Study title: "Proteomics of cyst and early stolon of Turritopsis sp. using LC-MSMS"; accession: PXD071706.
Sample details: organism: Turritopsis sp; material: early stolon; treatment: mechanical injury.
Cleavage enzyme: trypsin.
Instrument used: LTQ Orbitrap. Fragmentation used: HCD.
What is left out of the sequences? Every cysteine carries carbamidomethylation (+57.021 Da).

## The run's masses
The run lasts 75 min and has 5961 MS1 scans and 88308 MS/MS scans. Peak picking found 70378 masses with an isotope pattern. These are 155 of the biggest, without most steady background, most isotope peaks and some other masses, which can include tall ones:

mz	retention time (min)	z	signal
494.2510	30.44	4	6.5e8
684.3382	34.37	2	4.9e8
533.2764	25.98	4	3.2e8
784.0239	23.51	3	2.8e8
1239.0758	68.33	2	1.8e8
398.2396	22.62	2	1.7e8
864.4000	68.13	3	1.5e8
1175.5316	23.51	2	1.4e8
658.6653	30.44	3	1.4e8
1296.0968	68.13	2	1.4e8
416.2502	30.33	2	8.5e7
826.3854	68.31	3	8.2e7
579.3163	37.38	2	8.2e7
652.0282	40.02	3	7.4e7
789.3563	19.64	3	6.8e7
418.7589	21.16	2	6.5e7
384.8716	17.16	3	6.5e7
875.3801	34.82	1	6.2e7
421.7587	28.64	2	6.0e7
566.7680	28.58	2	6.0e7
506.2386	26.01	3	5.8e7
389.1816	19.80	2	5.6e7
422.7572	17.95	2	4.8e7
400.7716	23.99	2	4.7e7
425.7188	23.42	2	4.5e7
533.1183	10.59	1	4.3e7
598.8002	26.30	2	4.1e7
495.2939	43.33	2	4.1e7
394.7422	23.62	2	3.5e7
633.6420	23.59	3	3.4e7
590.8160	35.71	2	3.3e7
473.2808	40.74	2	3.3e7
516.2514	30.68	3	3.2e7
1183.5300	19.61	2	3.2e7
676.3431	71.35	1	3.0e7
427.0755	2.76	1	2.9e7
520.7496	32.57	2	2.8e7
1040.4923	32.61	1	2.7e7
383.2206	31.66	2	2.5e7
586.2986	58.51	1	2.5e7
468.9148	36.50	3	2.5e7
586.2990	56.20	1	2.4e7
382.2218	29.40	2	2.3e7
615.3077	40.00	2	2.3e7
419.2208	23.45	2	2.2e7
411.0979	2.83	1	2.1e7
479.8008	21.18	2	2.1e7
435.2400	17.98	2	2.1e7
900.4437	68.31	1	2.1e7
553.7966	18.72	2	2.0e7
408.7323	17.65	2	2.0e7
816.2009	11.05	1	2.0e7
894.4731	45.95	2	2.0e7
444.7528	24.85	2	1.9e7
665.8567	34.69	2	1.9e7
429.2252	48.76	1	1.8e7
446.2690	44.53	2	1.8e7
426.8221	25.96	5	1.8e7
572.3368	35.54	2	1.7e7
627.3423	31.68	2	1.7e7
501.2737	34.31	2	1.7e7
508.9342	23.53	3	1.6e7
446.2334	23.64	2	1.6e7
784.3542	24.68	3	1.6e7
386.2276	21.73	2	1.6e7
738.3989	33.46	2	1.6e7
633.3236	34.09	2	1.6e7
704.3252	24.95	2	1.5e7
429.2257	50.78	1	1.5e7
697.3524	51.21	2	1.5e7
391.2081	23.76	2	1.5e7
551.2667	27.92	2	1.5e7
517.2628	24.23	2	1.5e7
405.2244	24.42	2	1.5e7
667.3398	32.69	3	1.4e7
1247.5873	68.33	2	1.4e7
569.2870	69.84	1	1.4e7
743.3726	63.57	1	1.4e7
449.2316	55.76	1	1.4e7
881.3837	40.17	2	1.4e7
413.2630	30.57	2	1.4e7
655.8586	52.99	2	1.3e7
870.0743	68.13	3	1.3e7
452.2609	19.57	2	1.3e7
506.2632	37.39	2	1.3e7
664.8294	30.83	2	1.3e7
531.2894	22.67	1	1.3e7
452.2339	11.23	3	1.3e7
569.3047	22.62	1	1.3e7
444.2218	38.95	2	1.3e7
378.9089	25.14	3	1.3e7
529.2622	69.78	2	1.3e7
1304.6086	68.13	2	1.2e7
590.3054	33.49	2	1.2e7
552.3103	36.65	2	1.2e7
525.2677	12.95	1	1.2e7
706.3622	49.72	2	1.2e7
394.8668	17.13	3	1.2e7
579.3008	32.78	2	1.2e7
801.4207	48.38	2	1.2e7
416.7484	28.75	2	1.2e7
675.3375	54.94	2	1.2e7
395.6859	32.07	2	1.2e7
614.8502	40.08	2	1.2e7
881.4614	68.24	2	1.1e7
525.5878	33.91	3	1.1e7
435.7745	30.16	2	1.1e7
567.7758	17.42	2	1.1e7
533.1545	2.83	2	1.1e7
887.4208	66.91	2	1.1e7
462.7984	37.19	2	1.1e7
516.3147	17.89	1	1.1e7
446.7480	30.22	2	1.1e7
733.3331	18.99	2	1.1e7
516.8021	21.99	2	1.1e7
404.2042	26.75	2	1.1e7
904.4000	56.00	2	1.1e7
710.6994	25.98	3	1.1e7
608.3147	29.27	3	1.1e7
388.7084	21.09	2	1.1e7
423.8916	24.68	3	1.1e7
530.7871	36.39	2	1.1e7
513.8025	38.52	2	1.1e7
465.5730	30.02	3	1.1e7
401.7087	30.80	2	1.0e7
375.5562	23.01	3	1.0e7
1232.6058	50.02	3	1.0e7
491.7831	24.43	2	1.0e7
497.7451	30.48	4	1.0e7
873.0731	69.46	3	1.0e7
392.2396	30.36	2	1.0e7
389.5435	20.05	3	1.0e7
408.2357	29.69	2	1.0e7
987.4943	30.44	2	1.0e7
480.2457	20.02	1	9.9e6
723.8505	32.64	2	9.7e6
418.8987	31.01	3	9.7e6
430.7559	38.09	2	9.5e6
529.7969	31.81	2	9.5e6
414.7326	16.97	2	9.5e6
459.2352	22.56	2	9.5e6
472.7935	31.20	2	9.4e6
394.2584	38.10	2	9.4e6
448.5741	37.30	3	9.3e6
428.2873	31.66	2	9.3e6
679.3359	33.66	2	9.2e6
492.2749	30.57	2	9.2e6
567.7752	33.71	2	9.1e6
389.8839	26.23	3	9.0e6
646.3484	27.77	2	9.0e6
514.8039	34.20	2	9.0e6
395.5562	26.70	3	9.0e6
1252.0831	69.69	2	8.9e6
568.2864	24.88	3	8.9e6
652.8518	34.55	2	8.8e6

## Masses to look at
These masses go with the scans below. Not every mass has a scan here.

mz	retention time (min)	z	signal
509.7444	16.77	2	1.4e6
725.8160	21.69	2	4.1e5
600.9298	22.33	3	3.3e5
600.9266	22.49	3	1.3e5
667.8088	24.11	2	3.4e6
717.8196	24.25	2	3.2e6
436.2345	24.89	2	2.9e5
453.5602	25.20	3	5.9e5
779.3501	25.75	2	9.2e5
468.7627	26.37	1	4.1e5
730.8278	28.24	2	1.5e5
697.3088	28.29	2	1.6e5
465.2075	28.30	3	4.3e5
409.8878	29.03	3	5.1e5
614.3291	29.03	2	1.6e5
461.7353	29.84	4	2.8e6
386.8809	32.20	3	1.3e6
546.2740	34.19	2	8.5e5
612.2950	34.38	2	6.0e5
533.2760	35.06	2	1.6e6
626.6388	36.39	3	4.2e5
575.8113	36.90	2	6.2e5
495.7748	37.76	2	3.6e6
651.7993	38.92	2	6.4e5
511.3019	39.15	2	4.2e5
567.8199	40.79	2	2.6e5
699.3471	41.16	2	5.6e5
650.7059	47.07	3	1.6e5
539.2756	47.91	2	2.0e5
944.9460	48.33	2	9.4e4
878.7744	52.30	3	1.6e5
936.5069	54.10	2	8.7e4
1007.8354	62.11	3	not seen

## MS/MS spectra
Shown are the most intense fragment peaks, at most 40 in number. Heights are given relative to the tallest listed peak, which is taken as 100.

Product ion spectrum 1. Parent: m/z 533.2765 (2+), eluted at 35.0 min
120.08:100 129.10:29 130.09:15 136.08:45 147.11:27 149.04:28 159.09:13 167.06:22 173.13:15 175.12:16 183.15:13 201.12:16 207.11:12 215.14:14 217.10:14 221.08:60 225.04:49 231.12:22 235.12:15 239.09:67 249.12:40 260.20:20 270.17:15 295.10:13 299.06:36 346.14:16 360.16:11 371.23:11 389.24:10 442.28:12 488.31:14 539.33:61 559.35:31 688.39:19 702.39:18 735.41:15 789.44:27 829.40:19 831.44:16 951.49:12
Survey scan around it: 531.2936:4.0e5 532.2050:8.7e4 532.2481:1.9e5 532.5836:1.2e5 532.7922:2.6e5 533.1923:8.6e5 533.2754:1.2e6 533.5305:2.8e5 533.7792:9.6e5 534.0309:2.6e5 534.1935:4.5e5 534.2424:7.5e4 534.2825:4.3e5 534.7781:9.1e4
Interpreted peaks: 147.11 is y1 +K, 260.20 is y2 +L, 389.24 is y3 +E, 488.31 is y4 +V, 559.35 is y5 +A, 688.39 is y6 +E, 789.44 is y7 +T, 129.10 is y1-H2O, 130.09 is y1-NH3, 371.23 is y3-H2O, 360.16 is b3-H2O, 249.12 is a2, 120.08 is immonium F
Possible sequences:
* EFTEAVELK 0.99

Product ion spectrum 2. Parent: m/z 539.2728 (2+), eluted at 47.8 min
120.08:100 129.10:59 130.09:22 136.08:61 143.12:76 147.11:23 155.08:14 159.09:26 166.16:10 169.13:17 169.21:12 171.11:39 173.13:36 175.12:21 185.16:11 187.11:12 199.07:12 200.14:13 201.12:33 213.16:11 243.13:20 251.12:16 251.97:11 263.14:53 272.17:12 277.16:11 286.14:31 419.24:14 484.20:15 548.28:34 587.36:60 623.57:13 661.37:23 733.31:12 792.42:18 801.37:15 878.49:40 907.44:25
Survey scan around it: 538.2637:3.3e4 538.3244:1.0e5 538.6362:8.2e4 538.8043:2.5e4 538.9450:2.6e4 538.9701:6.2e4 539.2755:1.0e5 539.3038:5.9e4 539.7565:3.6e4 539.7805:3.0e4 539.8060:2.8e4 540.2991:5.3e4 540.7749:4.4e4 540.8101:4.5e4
Interpreted peaks: 175.12 is y1 +R, 272.17 is y2 +P, 419.24 is y3 +F, 548.28 is y4 +E, 661.37 is y5 +I, 792.42 is y6 +M, 907.44 is y7 +D, 171.11 is b2 +GI, 286.14 is b3 +D, 143.12 is a2, 120.08 is immonium F
Possible sequences:
* GIDMIEFPR 0.99

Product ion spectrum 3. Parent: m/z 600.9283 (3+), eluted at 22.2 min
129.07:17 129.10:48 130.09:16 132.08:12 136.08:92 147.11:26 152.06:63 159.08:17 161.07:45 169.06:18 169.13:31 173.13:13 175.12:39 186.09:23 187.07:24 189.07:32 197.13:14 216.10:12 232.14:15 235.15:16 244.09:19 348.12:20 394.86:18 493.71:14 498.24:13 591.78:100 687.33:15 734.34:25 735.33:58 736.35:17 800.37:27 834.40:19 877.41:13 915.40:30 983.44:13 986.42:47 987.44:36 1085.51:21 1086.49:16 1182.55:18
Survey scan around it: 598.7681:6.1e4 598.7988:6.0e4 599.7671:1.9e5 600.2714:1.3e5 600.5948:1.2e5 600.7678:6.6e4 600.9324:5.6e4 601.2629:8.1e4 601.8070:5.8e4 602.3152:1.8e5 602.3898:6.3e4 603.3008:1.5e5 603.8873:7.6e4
Interpreted peaks: 175.12 is y1 +R, 232.14 is y2 +G, 498.24 is y4 +HE, 800.37 is y7 +NST, 915.40 is y8 +D, 986.42 is y9 +A, 493.71 is y9^2, 1085.51 is y10 +V, 1182.55 is y11 +P, 591.78 is y11^2, 189.07 is b2 +GM, 161.07 is a2
Possible sequences:
* GMGEEDPVADNSTHEGR 0.99

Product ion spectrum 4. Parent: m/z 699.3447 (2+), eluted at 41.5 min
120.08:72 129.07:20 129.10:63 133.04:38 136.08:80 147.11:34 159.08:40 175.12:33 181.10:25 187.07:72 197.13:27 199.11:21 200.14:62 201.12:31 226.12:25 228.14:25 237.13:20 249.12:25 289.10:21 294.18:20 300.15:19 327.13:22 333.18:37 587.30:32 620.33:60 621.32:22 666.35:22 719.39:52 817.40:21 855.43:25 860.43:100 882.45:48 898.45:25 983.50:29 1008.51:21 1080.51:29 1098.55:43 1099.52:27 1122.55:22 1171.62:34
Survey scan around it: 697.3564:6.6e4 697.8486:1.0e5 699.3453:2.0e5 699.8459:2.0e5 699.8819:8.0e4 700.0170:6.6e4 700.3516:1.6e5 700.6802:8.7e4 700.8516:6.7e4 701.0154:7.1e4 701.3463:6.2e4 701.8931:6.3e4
Interpreted peaks: 147.11 is y1 +K, 333.18 is y3 +EG, 620.33 is y6 +STV, 719.39 is y7 +V, 882.45 is y8 +Y, 983.50 is y9 +T, 1098.55 is y10 +D, 187.07 is b2 +GE, 300.15 is b3 +I, 129.10 is y1-H2O, 1080.51 is y10-H2O, 159.08 is a2, 136.08 is immonium Y
Possible sequences:
* GEIDTYVSTVEGK 0.99

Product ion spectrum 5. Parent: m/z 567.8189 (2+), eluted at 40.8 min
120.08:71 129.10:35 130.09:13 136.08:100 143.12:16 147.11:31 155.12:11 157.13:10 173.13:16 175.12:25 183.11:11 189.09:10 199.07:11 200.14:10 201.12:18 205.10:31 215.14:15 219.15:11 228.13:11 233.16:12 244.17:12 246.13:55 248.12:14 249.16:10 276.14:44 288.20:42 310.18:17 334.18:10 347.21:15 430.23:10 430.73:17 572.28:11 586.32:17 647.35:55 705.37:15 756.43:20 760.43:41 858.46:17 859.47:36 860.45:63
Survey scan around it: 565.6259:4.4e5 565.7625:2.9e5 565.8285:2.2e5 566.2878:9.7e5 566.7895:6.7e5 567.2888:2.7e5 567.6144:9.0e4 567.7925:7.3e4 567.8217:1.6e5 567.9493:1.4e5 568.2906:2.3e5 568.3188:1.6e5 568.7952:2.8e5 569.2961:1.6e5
Interpreted peaks: 175.12 is y1 +R, 647.35 is y7, 760.43 is y8 +L, 205.10 is b2 +FG, 276.14 is b3 +A, 228.13 is internal GAV, 120.08 is immonium F
Possible sequences:
* FGAVLGTLSGGR 0.90

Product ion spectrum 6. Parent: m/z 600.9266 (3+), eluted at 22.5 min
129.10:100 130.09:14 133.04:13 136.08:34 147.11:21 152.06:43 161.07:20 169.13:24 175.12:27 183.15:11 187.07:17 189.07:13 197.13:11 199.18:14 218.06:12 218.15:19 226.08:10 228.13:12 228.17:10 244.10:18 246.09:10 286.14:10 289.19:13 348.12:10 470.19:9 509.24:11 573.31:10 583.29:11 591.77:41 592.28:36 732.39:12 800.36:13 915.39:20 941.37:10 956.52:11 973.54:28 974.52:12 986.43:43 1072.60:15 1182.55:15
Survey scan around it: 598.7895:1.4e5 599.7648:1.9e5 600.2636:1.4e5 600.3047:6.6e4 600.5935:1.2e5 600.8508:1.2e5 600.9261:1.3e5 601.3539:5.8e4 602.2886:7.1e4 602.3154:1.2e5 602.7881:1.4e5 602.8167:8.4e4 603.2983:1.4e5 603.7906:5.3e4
The same precursor as scan 3 and at about the same time. Shared peaks include that scan's b2, y1, y7, y8, y9 and y11.
Interpreted peaks: 175.12 is y1 +R, 800.36 is y7, 915.39 is y8 +D, 986.43 is y9 +A, 1182.55 is y11 +PV, 189.07 is b2 +GM, 246.09 is b3 +G, 161.07 is a2, 286.14 is internal VAD
Possible sequences:
* GMGEEDPVADNSTHEGR 0.90

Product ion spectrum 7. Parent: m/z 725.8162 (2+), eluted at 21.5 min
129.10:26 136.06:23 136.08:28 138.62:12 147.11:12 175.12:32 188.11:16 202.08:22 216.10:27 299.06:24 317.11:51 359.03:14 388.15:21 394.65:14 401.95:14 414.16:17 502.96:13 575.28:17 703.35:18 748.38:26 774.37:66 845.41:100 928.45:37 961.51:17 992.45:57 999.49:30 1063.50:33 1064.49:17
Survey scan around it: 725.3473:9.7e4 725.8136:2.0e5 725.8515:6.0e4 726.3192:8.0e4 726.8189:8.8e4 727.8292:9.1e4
Interpreted peaks: 175.12 is y1 +R, 575.28 is y5, 703.35 is y6 +Q, 774.37 is y7 +A, 845.41 is y8 +A, 992.45 is y9 +M[Oxidation], 1063.50 is y10 +A, 202.08 is b2 +SN, 317.11 is b3 +D, 388.15 is b4 +A, 928.45 is y9-CH4SO, 999.49 is y10-CH4SO
Possible sequences:
* SNDAAM[Oxidation]AAQEEAAR 0.99

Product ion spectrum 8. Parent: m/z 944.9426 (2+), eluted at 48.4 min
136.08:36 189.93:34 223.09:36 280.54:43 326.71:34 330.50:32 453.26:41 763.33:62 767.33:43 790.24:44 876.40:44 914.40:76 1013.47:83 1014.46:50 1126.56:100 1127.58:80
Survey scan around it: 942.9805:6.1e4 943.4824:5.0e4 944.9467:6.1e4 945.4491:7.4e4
Interpreted peaks: no assignments
Possible sequences: none found

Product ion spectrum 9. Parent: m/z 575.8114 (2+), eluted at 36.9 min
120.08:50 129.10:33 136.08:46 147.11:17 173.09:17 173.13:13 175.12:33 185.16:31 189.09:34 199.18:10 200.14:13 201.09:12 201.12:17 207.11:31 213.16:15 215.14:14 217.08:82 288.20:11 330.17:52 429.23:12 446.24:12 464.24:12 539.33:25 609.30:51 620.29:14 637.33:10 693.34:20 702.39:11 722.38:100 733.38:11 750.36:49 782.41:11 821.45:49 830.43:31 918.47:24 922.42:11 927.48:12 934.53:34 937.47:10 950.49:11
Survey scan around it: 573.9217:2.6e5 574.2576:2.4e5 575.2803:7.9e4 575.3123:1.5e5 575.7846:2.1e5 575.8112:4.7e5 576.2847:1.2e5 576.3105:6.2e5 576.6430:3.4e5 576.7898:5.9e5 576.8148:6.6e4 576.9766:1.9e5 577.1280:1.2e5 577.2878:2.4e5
Interpreted peaks: 175.12 is y1 +R, 446.24 is y4 +EAA, 609.30 is y5 +Y, 722.38 is y6 +I, 821.45 is y7 +V, 934.53 is y8 +L, 217.08 is b2 +SE, 330.17 is b3 +L, 189.09 is a2, 173.09 is internal EA-CO, 185.16 is internal LV-CO, 201.09 is internal EA, 213.16 is internal LV, 136.08 is immonium Y
Possible sequences:
* SELVIYEAAR 0.99

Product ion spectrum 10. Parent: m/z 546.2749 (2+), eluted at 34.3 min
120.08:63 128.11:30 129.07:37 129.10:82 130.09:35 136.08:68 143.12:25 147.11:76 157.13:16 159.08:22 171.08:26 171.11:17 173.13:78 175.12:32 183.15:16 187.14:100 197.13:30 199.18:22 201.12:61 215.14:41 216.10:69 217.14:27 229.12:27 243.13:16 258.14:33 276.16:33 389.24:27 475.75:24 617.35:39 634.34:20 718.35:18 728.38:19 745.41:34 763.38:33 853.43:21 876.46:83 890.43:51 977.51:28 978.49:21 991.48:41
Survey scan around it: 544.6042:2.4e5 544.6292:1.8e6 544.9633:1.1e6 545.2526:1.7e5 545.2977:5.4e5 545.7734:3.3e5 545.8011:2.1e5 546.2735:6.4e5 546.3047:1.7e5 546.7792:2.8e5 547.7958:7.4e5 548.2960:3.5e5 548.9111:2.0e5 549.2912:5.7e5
Interpreted peaks: 147.11 is y1 +K, 276.16 is y2 +E, 389.24 is y3 +I, 617.35 is y5 +DL, 745.41 is y6 +Q, 876.46 is y7 +M, 216.10 is b2 +TN, 129.10 is y1-H2O, 130.09 is y1-NH3, 258.14 is y2-H2O, 728.38 is y6-NH3
Possible sequences:
* TNMQDLIEK 0.99

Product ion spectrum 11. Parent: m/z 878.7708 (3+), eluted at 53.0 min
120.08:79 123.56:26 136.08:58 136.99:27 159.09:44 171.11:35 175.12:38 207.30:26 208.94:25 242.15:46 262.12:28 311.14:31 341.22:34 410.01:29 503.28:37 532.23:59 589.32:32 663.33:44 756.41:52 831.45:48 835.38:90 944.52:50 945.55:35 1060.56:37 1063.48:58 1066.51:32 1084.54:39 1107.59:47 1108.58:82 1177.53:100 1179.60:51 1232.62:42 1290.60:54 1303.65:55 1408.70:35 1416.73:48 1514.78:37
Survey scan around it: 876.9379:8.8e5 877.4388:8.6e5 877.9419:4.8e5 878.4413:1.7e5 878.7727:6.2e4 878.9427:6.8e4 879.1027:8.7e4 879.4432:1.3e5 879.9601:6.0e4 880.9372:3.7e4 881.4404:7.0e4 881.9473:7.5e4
Interpreted peaks: no assignments
Possible sequences: no reliable match

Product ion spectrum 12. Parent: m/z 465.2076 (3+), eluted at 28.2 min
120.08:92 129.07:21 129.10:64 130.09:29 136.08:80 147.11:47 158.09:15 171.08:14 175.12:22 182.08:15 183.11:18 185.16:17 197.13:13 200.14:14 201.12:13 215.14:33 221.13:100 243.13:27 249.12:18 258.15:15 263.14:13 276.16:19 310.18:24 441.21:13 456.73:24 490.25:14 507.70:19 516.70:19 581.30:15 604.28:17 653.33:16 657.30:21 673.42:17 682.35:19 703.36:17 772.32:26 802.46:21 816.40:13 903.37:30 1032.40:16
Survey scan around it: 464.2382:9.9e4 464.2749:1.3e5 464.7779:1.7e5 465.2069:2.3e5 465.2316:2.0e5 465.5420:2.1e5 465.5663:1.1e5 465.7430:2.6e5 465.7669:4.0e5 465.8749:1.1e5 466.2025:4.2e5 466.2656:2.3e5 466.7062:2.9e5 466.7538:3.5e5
Interpreted peaks: 175.12 is y1 +R, 657.30 is y5, 772.32 is y6 +D, 903.37 is y7 +M, 1032.40 is y8 +E, 516.70 is y8^2, 249.12 is b2 +TF, 158.09 is y1-NH3, 507.70 is y8-H2O^2, 604.28 is b5-H2O, 221.13 is a2, 120.08 is immonium F
Possible sequences:
* TFIEMDSHEER 0.99

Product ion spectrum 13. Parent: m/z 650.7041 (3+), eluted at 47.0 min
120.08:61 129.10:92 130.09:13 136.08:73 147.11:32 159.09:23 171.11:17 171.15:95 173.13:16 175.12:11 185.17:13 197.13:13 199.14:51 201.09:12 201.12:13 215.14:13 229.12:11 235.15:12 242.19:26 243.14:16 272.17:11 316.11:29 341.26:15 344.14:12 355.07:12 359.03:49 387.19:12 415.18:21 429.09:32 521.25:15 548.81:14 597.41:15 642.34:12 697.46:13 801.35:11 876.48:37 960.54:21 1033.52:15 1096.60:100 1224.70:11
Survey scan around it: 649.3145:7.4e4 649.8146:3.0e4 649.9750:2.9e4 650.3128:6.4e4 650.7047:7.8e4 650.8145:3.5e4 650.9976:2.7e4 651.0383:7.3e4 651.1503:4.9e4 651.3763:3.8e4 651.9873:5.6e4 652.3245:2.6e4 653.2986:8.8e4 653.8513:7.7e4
Interpreted peaks: 175.12 is y1 +R, 597.41 is y5, 1096.60 is y10, 548.81 is y10^2, 1224.70 is y11 +K, 876.48 is y16^2, 199.14 is b2 +VV, 171.15 is a2, 242.19 is a3, 316.11 is internal AED, 341.26 is internal VLK, 415.18 is internal VAED
Possible sequences:
* VVAEDVLKPGTEDVLIPR 0.90

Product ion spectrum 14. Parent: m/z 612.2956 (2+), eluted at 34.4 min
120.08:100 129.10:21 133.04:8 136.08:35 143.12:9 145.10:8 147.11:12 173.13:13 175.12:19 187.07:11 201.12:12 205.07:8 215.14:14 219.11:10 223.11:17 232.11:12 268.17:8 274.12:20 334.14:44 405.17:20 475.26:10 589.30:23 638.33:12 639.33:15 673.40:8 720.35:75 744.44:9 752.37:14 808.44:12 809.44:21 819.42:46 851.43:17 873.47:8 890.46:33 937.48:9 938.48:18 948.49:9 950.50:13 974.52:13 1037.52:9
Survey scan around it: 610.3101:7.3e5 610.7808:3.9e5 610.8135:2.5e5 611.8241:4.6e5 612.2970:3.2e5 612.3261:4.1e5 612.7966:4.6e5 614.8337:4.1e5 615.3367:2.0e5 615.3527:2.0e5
Interpreted peaks: 175.12 is y1 +R, 475.26 is y5, 589.30 is y6 +N, 720.35 is y7 +M, 819.42 is y8 +V, 890.46 is y9 +A, 1037.52 is y10 +F, 187.07 is b2 +AD, 334.14 is b3 +F, 405.17 is b4 +A, 219.11 is internal FA, 120.08 is immonium F
Possible sequences:
* ADFAVMNSGGVR 0.99

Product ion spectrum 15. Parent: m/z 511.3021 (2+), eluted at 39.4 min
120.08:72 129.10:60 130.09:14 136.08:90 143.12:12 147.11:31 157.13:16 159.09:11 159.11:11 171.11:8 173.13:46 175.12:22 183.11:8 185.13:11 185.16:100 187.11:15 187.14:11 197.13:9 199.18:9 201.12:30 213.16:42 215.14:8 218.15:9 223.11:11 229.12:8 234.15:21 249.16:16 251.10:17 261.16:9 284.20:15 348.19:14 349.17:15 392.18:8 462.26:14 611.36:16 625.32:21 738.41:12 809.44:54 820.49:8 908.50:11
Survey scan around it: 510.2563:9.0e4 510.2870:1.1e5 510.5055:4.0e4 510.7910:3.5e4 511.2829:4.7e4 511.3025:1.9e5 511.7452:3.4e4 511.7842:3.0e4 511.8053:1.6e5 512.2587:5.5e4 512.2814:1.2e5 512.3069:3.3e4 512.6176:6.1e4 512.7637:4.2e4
Interpreted peaks: 147.11 is y1 +K, 234.15 is y2 +S, 349.17 is y3 +D, 462.26 is y4 +I, 625.32 is y5 +Y, 738.41 is y6 +L, 809.44 is y7 +A, 908.50 is y8 +V, 213.16 is b2 +LV, 284.20 is b3 +A, 129.10 is y1-H2O, 130.09 is y1-NH3, 185.16 is a2, 143.12 is internal VA-CO, 171.11 is internal VA, 201.12 is internal ID-CO, 229.12 is internal ID, 348.19 is internal ALY, 392.18 is internal YID, 136.08 is immonium Y
Possible sequences:
* LVALYIDSK 0.99

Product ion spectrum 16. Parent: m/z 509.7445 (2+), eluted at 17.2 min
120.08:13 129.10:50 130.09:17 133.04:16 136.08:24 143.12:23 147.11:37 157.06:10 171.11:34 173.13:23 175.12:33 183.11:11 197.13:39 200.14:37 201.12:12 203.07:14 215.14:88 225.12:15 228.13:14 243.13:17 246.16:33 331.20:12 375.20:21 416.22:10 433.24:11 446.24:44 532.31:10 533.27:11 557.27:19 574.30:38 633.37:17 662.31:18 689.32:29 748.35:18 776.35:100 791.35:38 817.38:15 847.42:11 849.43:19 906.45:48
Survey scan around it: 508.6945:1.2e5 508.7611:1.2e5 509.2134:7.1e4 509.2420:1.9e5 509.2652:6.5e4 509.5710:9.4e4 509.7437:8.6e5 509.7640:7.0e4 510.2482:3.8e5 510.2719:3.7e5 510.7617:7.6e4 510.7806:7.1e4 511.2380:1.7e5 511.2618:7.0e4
Interpreted peaks: 175.12 is y1 +R, 246.16 is y2 +A, 375.20 is y3 +E, 446.24 is y4 +A, 574.30 is y5 +Q, 689.32 is y6 +D, 776.35 is y7 +S, 243.13 is b2 +EL, 557.27 is y5-NH3, 225.12 is b2-H2O, 215.14 is a2, 173.13 is internal LS-CO, 183.11 is internal LS-H2O, 201.12 is internal LS, 203.07 is internal SD
Possible sequences:
* ELSDQAEAR 0.99

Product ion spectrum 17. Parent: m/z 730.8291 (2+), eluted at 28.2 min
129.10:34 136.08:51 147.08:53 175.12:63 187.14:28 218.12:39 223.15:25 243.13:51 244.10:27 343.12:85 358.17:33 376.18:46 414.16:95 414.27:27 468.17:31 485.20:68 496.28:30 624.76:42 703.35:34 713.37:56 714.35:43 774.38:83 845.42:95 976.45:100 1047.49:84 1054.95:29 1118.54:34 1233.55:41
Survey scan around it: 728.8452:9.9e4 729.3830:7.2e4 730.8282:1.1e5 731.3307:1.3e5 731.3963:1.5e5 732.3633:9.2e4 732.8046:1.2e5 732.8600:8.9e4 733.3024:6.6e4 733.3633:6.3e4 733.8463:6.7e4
Against scan 7, this peptide measures about 10.03 Da heavier. The peaks in common include that scan's y1, y7 and y8.
Interpreted peaks: 175.12 is y1 +R, 774.38 is y7, 845.42 is y8 +A, 976.45 is y9 +M, 1047.49 is y10 +A, 1118.54 is y11 +A, 1233.55 is y12 +D, 343.12 is b3 +[Delta:H(2)C(2)]-SND, 414.16 is b4 +A, 485.20 is b5 +A, 468.17 is b5-NH3
Possible sequences:
* [Delta:H(2)C(2)]-SNDAAMAAQEEAAR 0.85

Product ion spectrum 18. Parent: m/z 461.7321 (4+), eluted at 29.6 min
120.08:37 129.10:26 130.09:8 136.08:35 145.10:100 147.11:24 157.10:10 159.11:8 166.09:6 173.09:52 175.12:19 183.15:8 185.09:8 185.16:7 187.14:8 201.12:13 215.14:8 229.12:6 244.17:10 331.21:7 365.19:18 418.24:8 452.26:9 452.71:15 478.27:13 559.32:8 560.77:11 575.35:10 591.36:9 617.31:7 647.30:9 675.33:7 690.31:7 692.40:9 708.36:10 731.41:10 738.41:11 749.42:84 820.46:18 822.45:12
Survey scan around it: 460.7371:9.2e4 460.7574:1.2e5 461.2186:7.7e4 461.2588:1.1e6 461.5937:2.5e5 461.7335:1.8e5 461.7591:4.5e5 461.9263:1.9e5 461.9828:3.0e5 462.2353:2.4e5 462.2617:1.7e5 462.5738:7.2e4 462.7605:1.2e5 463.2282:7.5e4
Interpreted peaks: 175.12 is y1 +R, 708.36 is y6, 560.77 is y10^2, 617.31 is y11^2 +L, 365.19 is b4-H2O, 478.27 is b5-H2O
Possible sequences:
* IGDPLDLSTSHGPQNHR 0.80

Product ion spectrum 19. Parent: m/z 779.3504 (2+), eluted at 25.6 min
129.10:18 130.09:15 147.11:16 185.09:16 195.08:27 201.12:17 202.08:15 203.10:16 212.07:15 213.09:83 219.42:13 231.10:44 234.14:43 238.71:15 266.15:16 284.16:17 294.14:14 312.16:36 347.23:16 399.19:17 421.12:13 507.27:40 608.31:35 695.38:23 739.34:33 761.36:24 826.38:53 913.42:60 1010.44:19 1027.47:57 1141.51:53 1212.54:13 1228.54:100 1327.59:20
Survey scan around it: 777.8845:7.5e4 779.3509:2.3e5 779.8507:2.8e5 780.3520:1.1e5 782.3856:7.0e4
Interpreted peaks: 147.11 is y1 +K, 234.14 is y2 +S, 347.23 is y3 +L, 507.27 is y4 +C, 608.31 is y5 +T, 739.34 is y6 +M, 826.38 is y7 +S, 913.42 is y8 +S, 1141.51 is y10 +EV, 1228.54 is y11 +S, 231.10 is b2 +ET, 129.10 is y1-H2O, 130.09 is y1-NH3, 213.09 is b2-H2O, 312.16 is b3-H2O, 399.19 is b4-H2O, 203.10 is a2, 201.12 is internal TV
Possible sequences:
* ETVSEVSSMTCLSK 0.90

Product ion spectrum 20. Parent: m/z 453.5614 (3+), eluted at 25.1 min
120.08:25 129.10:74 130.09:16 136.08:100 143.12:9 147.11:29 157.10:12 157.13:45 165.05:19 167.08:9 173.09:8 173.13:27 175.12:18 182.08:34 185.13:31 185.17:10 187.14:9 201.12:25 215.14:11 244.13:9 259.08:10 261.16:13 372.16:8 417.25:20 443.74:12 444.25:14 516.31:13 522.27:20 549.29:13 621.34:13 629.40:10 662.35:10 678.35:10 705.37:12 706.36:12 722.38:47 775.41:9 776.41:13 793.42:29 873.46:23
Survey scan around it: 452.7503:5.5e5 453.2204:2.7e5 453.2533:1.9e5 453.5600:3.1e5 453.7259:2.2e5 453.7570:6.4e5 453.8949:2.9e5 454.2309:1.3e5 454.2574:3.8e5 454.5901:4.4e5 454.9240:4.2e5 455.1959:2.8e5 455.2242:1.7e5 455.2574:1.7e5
Interpreted peaks: 175.12 is y1 +R, 549.29 is y4 +CTL, 776.41 is y6 +NI, 873.46 is y7 +P, 136.08 is immonium Y
Possible sequences:
* YGQHPNICTLR 0.90

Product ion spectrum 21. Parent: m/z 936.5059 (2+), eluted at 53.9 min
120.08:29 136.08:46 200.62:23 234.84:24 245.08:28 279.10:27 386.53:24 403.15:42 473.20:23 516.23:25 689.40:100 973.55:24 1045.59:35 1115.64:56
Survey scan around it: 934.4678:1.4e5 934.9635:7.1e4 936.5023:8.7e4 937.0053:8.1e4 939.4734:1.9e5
Interpreted peaks: 689.40 is y7, 973.55 is y10 +ANV, 1115.64 is y12 +AA, 403.15 is b4, 516.23 is b5 +I, 245.08 is internal DE, 120.08 is immonium F
Possible sequences:
* TGDEIQIAAANVPAFVAGK 0.90

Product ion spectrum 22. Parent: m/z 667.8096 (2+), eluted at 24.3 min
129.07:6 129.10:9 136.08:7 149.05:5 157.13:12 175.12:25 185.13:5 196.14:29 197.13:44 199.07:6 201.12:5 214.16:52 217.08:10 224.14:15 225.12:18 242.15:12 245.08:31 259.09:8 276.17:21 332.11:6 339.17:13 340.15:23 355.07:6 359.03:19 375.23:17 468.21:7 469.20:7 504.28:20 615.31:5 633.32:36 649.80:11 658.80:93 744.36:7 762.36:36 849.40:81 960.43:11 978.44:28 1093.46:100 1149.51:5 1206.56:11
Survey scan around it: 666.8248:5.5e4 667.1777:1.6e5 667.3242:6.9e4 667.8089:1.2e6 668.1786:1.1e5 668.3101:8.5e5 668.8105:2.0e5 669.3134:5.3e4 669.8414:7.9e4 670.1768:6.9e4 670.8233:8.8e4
Interpreted peaks: 175.12 is y1 +R, 504.28 is y4 +E[Methyl]VS, 633.32 is y5 +E, 762.36 is y6 +E, 849.40 is y7 +S, 978.44 is y8 +E, 1093.46 is y9 +D, 1206.56 is y10 +L, 242.15 is b2 +QL, 615.31 is y5-H2O, 744.36 is y6-H2O, 960.43 is y8-H2O, 224.14 is b2-H2O, 225.12 is b2-NH3, 339.17 is b3-H2O, 340.15 is b3-NH3, 468.21 is b4-H2O, 214.16 is a2, 658.80 is prec-H2O^2, 199.07 is internal ES-H2O, 217.08 is internal ES, 245.08 is internal DE, 259.09 is internal EE, 332.11 is internal DES
Possible sequences:
* QLDESEEE[Methyl]VSR 0.25
* QLDESEEEVSR[Methyl] 0.25
Too few site-determining ions to place the modification firmly.

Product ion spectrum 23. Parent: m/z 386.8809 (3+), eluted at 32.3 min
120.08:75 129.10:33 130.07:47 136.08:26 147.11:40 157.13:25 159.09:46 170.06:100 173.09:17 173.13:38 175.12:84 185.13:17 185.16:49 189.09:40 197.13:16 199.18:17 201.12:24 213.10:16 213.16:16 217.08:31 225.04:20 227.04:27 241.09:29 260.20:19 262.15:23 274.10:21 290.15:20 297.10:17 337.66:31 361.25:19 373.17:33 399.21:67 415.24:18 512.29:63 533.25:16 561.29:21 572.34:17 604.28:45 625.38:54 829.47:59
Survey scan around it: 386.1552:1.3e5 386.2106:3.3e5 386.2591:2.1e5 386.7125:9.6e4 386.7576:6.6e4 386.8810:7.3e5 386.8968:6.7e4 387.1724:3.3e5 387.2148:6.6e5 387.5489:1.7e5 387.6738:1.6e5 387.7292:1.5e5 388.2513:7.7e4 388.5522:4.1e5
Interpreted peaks: 175.12 is y1 +R, 262.15 is y2 +S, 399.21 is y3 +H, 512.29 is y4 +I, 625.38 is y5 +L, 829.47 is y7 +GF, 415.24 is y7^2, 201.12 is b2 +LS, 173.13 is a2, 120.08 is immonium F
Possible sequences:
* LSEGFLIHSR 0.99

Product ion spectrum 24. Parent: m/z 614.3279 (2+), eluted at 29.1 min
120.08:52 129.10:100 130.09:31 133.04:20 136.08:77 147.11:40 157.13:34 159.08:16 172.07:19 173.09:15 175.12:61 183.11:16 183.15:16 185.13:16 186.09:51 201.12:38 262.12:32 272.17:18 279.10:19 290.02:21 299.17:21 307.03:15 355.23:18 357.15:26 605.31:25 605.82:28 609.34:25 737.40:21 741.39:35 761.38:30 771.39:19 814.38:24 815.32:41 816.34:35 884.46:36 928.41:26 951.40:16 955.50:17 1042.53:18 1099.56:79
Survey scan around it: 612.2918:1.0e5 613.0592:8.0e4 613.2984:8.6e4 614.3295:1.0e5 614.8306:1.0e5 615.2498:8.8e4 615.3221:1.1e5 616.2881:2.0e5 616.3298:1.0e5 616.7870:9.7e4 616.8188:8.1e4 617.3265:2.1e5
Interpreted peaks: 175.12 is y1 +R, 609.34 is y5, 737.40 is y6 +Q, 884.46 is y7 +F, 955.50 is y8 +A, 1042.53 is y9 +S, 1099.56 is y10 +G, 605.31 is prec-H2O^2, 605.82 is prec-NH3^2, 120.08 is immonium F
Possible sequences:
* KGSAFQTVSFR 0.99

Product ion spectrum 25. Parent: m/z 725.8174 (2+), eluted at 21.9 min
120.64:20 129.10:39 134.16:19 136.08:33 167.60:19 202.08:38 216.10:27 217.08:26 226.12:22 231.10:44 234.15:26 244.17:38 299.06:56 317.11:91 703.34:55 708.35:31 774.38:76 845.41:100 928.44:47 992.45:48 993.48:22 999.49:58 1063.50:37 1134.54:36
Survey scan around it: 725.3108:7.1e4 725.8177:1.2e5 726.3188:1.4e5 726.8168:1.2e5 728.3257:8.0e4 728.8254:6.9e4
Same precursor as scan 7 and at about the same time. Recurring here: that scan's b2, b3, y6, y7, y8, y9 and y10.
Interpreted peaks: 703.34 is y6, 774.38 is y7 +A, 845.41 is y8 +A, 992.45 is y9 +M[Oxidation], 1063.50 is y10 +A, 1134.54 is y11 +A, 202.08 is b2 +SN, 317.11 is b3 +D, 999.49 is y10-CH4SO
Possible sequences:
* SNDAAM[Oxidation]AAQEEAAR 0.98

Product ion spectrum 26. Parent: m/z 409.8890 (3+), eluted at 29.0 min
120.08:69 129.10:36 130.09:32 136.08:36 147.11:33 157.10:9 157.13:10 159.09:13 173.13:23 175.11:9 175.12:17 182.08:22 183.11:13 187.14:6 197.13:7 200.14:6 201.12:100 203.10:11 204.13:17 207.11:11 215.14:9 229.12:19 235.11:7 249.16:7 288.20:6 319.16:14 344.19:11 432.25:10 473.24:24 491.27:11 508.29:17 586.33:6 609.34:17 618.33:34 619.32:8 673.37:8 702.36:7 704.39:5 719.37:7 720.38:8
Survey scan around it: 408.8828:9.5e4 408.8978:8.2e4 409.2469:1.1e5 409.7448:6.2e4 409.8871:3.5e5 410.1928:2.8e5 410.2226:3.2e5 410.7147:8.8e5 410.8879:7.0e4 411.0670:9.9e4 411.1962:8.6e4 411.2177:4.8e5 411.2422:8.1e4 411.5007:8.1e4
Interpreted peaks: 175.12 is y1 +R, 508.29 is y4 +VSF, 609.34 is y5 +T, 344.19 is b4, 491.27 is b5 +F, 619.32 is b6 +Q, 473.24 is b5-H2O, 702.36 is b7-H2O, 120.08 is immonium F
Possible sequences:
* KGSAFQTVSFR 0.99

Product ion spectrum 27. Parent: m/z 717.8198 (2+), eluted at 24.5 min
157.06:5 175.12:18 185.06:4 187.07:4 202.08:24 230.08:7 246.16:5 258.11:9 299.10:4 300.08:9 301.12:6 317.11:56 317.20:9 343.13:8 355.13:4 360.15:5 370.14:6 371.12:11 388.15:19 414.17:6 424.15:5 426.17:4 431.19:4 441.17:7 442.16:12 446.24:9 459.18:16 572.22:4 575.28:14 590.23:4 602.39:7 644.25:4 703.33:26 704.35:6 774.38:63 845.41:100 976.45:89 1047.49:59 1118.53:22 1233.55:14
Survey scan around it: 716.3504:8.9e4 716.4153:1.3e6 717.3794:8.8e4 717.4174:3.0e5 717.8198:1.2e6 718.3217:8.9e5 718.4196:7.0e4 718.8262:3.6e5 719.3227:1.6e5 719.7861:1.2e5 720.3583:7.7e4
Compared with scan 7, the neutral mass is about 15.99 Da lighter. Shared peaks include scan 7's b2, b3, b4, y1, y5, y6, y7 and y8. Shifted by that mass: that scan's y9 to 976.45, y10 to 1047.49.
Interpreted peaks: 175.12 is y1 +R, 246.16 is y2 +A, 317.20 is y3 +A, 446.24 is y4 +E, 575.28 is y5 +E, 703.33 is y6 +Q, 774.38 is y7 +A, 845.41 is y8 +A, 976.45 is y9 +M, 1047.49 is y10 +A, 1118.53 is y11 +A, 1233.55 is y12 +D, 202.08 is b2 +SN, 317.11 is b3 +D, 388.15 is b4 +A, 459.18 is b5 +A, 590.23 is b6 +M, 185.06 is b2-NH3, 299.10 is b3-H2O, 300.08 is b3-NH3, 370.14 is b4-H2O, 371.12 is b4-NH3, 441.17 is b5-H2O, 442.16 is b5-NH3, 572.22 is b6-H2O, 360.15 is a4, 431.19 is a5, 187.07 is internal DA, 230.08 is internal ND, 258.11 is internal QE, 301.12 is internal NDA
Possible sequences:
* SNDAAMAAQEEAAR 0.99

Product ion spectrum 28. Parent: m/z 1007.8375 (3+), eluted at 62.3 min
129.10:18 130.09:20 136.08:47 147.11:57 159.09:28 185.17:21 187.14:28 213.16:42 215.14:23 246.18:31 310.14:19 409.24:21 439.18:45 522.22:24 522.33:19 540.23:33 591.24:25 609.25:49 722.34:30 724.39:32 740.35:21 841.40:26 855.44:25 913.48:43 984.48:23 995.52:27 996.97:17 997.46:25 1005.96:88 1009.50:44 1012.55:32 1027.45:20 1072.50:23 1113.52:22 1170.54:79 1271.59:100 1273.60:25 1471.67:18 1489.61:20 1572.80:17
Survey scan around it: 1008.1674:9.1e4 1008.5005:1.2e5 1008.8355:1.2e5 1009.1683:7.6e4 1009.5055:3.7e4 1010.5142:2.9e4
Interpreted peaks: 147.11 is y1 +K, 246.18 is y2 +V, 409.24 is y3 +Y, 522.33 is y4 +L, 724.39 is y6 +SD, 855.44 is y7 +M, 984.48 is y8 +E, 1113.52 is y9 +E, 1170.54 is y10 +G, 1271.59 is y11 +T, 213.16 is b2 +VI, 913.48 is b8, 1012.55 is b9 +V, 129.10 is y1-H2O, 130.09 is y1-NH3, 996.97 is y18-NH3^2, 995.52 is b9-NH3, 185.17 is a2, 187.14 is internal IT-CO, 215.14 is internal IT, 136.08 is immonium Y, 159.09 is immonium W, 997.46 is y18-NH3^2 M+1
Possible sequences:
* VIIWNTADVPPNETSITGEEMSDLYVK 0.99

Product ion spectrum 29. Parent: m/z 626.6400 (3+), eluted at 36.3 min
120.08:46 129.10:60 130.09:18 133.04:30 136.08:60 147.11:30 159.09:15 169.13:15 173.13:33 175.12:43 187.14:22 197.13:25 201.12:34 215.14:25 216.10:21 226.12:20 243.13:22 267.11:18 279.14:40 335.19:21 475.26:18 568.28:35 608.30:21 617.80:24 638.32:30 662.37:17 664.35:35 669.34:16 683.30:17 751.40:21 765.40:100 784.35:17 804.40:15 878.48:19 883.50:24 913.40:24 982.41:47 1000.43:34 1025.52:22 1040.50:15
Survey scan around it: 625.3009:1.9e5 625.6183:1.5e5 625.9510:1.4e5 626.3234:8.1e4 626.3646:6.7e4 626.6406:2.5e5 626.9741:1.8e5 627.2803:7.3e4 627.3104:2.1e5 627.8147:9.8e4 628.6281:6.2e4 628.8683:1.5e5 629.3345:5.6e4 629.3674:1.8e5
Interpreted peaks: 147.11 is y1 +K, 335.19 is y3 +ST, 664.35 is y6 +DTI, 765.40 is y7 +T, 878.48 is y8 +I, 568.28 is b5, 683.30 is b6 +D, 784.35 is b7 +T, 913.40 is b8 +E, 1000.43 is b9 +S, 129.10 is y1-H2O, 130.09 is y1-NH3, 982.41 is b9-H2O
Possible sequences:
* TSEHIDTESITDTISTK 0.99

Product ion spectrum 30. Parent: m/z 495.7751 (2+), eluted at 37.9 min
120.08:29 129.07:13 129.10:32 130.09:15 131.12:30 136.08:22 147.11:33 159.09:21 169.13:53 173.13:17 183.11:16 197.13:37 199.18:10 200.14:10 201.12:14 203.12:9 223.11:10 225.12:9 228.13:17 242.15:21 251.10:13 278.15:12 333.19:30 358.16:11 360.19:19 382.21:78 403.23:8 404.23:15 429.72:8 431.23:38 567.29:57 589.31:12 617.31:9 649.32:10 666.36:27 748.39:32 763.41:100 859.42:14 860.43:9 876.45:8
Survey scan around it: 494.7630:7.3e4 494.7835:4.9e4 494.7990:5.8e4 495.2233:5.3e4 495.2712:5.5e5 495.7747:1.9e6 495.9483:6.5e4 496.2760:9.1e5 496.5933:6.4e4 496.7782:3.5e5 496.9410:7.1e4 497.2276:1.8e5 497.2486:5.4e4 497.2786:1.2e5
Interpreted peaks: 147.11 is y1 +K, 333.19 is y2 +W, 404.23 is y3 +A, 567.29 is y4 +Y, 666.36 is y5 +V, 763.41 is y6 +P, 382.21 is y6^2, 129.07 is b2 +AG, 228.13 is b3 +V, 129.10 is y1-H2O, 130.09 is y1-NH3, 200.14 is a3, 169.13 is internal VP-CO, 197.13 is internal VP, 360.19 is internal PVY, 431.23 is internal PVYA, 617.31 is internal PVYAW, 136.08 is immonium Y, 159.09 is immonium W
Possible sequences:
* AGVPVYAWK 0.99

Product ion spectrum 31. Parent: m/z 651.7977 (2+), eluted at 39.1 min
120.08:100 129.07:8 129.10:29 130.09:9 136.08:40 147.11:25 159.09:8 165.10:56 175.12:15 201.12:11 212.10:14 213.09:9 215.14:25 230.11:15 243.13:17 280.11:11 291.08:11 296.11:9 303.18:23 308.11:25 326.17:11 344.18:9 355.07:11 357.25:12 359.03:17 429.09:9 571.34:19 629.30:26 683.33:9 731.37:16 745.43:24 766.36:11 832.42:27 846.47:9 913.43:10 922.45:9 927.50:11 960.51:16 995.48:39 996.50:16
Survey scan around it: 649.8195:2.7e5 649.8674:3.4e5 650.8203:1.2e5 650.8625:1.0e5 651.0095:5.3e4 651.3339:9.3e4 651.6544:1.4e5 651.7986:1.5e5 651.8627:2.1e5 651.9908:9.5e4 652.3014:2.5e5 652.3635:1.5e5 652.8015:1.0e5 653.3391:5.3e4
Interpreted peaks: 147.11 is y1 +K, 571.34 is y5, 731.37 is y6 +C, 832.42 is y7 +T, 995.48 is y8 +Y, 308.11 is b2 +FC, 129.10 is y1-H2O, 130.09 is y1-NH3, 280.11 is a2, 213.09 is internal PD, 326.17 is internal PDI, 120.08 is immonium F, 136.08 is immonium Y
Possible sequences:
* FCYTCPDIVK 0.99

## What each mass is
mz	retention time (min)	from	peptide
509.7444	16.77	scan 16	ELSDQAEAR
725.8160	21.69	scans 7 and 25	SNDAAM[Oxidation]AAQEEAAR
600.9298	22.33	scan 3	GMGEEDPVADNSTHEGR
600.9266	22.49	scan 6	GMGEEDPVADNSTHEGR
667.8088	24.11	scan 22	QLDESEEE[Methyl]VSR (only a guess)
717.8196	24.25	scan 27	SNDAAMAAQEEAAR
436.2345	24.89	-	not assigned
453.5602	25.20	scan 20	YGQHPNICTLR
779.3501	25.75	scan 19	ETVSEVSSMTCLSK
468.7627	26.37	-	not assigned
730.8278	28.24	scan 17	[Delta:H(2)C(2)]-SNDAAMAAQEEAAR
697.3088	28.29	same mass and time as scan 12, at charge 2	TFIEMDSHEER
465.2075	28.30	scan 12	TFIEMDSHEER
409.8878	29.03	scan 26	KGSAFQTVSFR
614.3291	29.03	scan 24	KGSAFQTVSFR
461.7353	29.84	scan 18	IGDPLDLSTSHGPQNHR (uncertain)
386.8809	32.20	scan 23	LSEGFLIHSR
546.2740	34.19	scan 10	TNMQDLIEK
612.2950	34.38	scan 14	ADFAVMNSGGVR
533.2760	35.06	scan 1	EFTEAVELK
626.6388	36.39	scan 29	TSEHIDTESITDTISTK
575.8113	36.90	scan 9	SELVIYEAAR
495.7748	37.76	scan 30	AGVPVYAWK
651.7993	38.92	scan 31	FCYTCPDIVK
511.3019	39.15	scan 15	LVALYIDSK
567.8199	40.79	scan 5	FGAVLGTLSGGR
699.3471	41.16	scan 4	GEIDTYVSTVEGK
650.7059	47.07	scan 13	VVAEDVLKPGTEDVLIPR
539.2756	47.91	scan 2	GIDMIEFPR
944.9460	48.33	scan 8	not assigned
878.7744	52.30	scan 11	not assigned
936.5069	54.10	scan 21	TGDEIQIAAANVPAFVAGK
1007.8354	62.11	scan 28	VIIWNTADVPPNETSITGEEMSDLYVK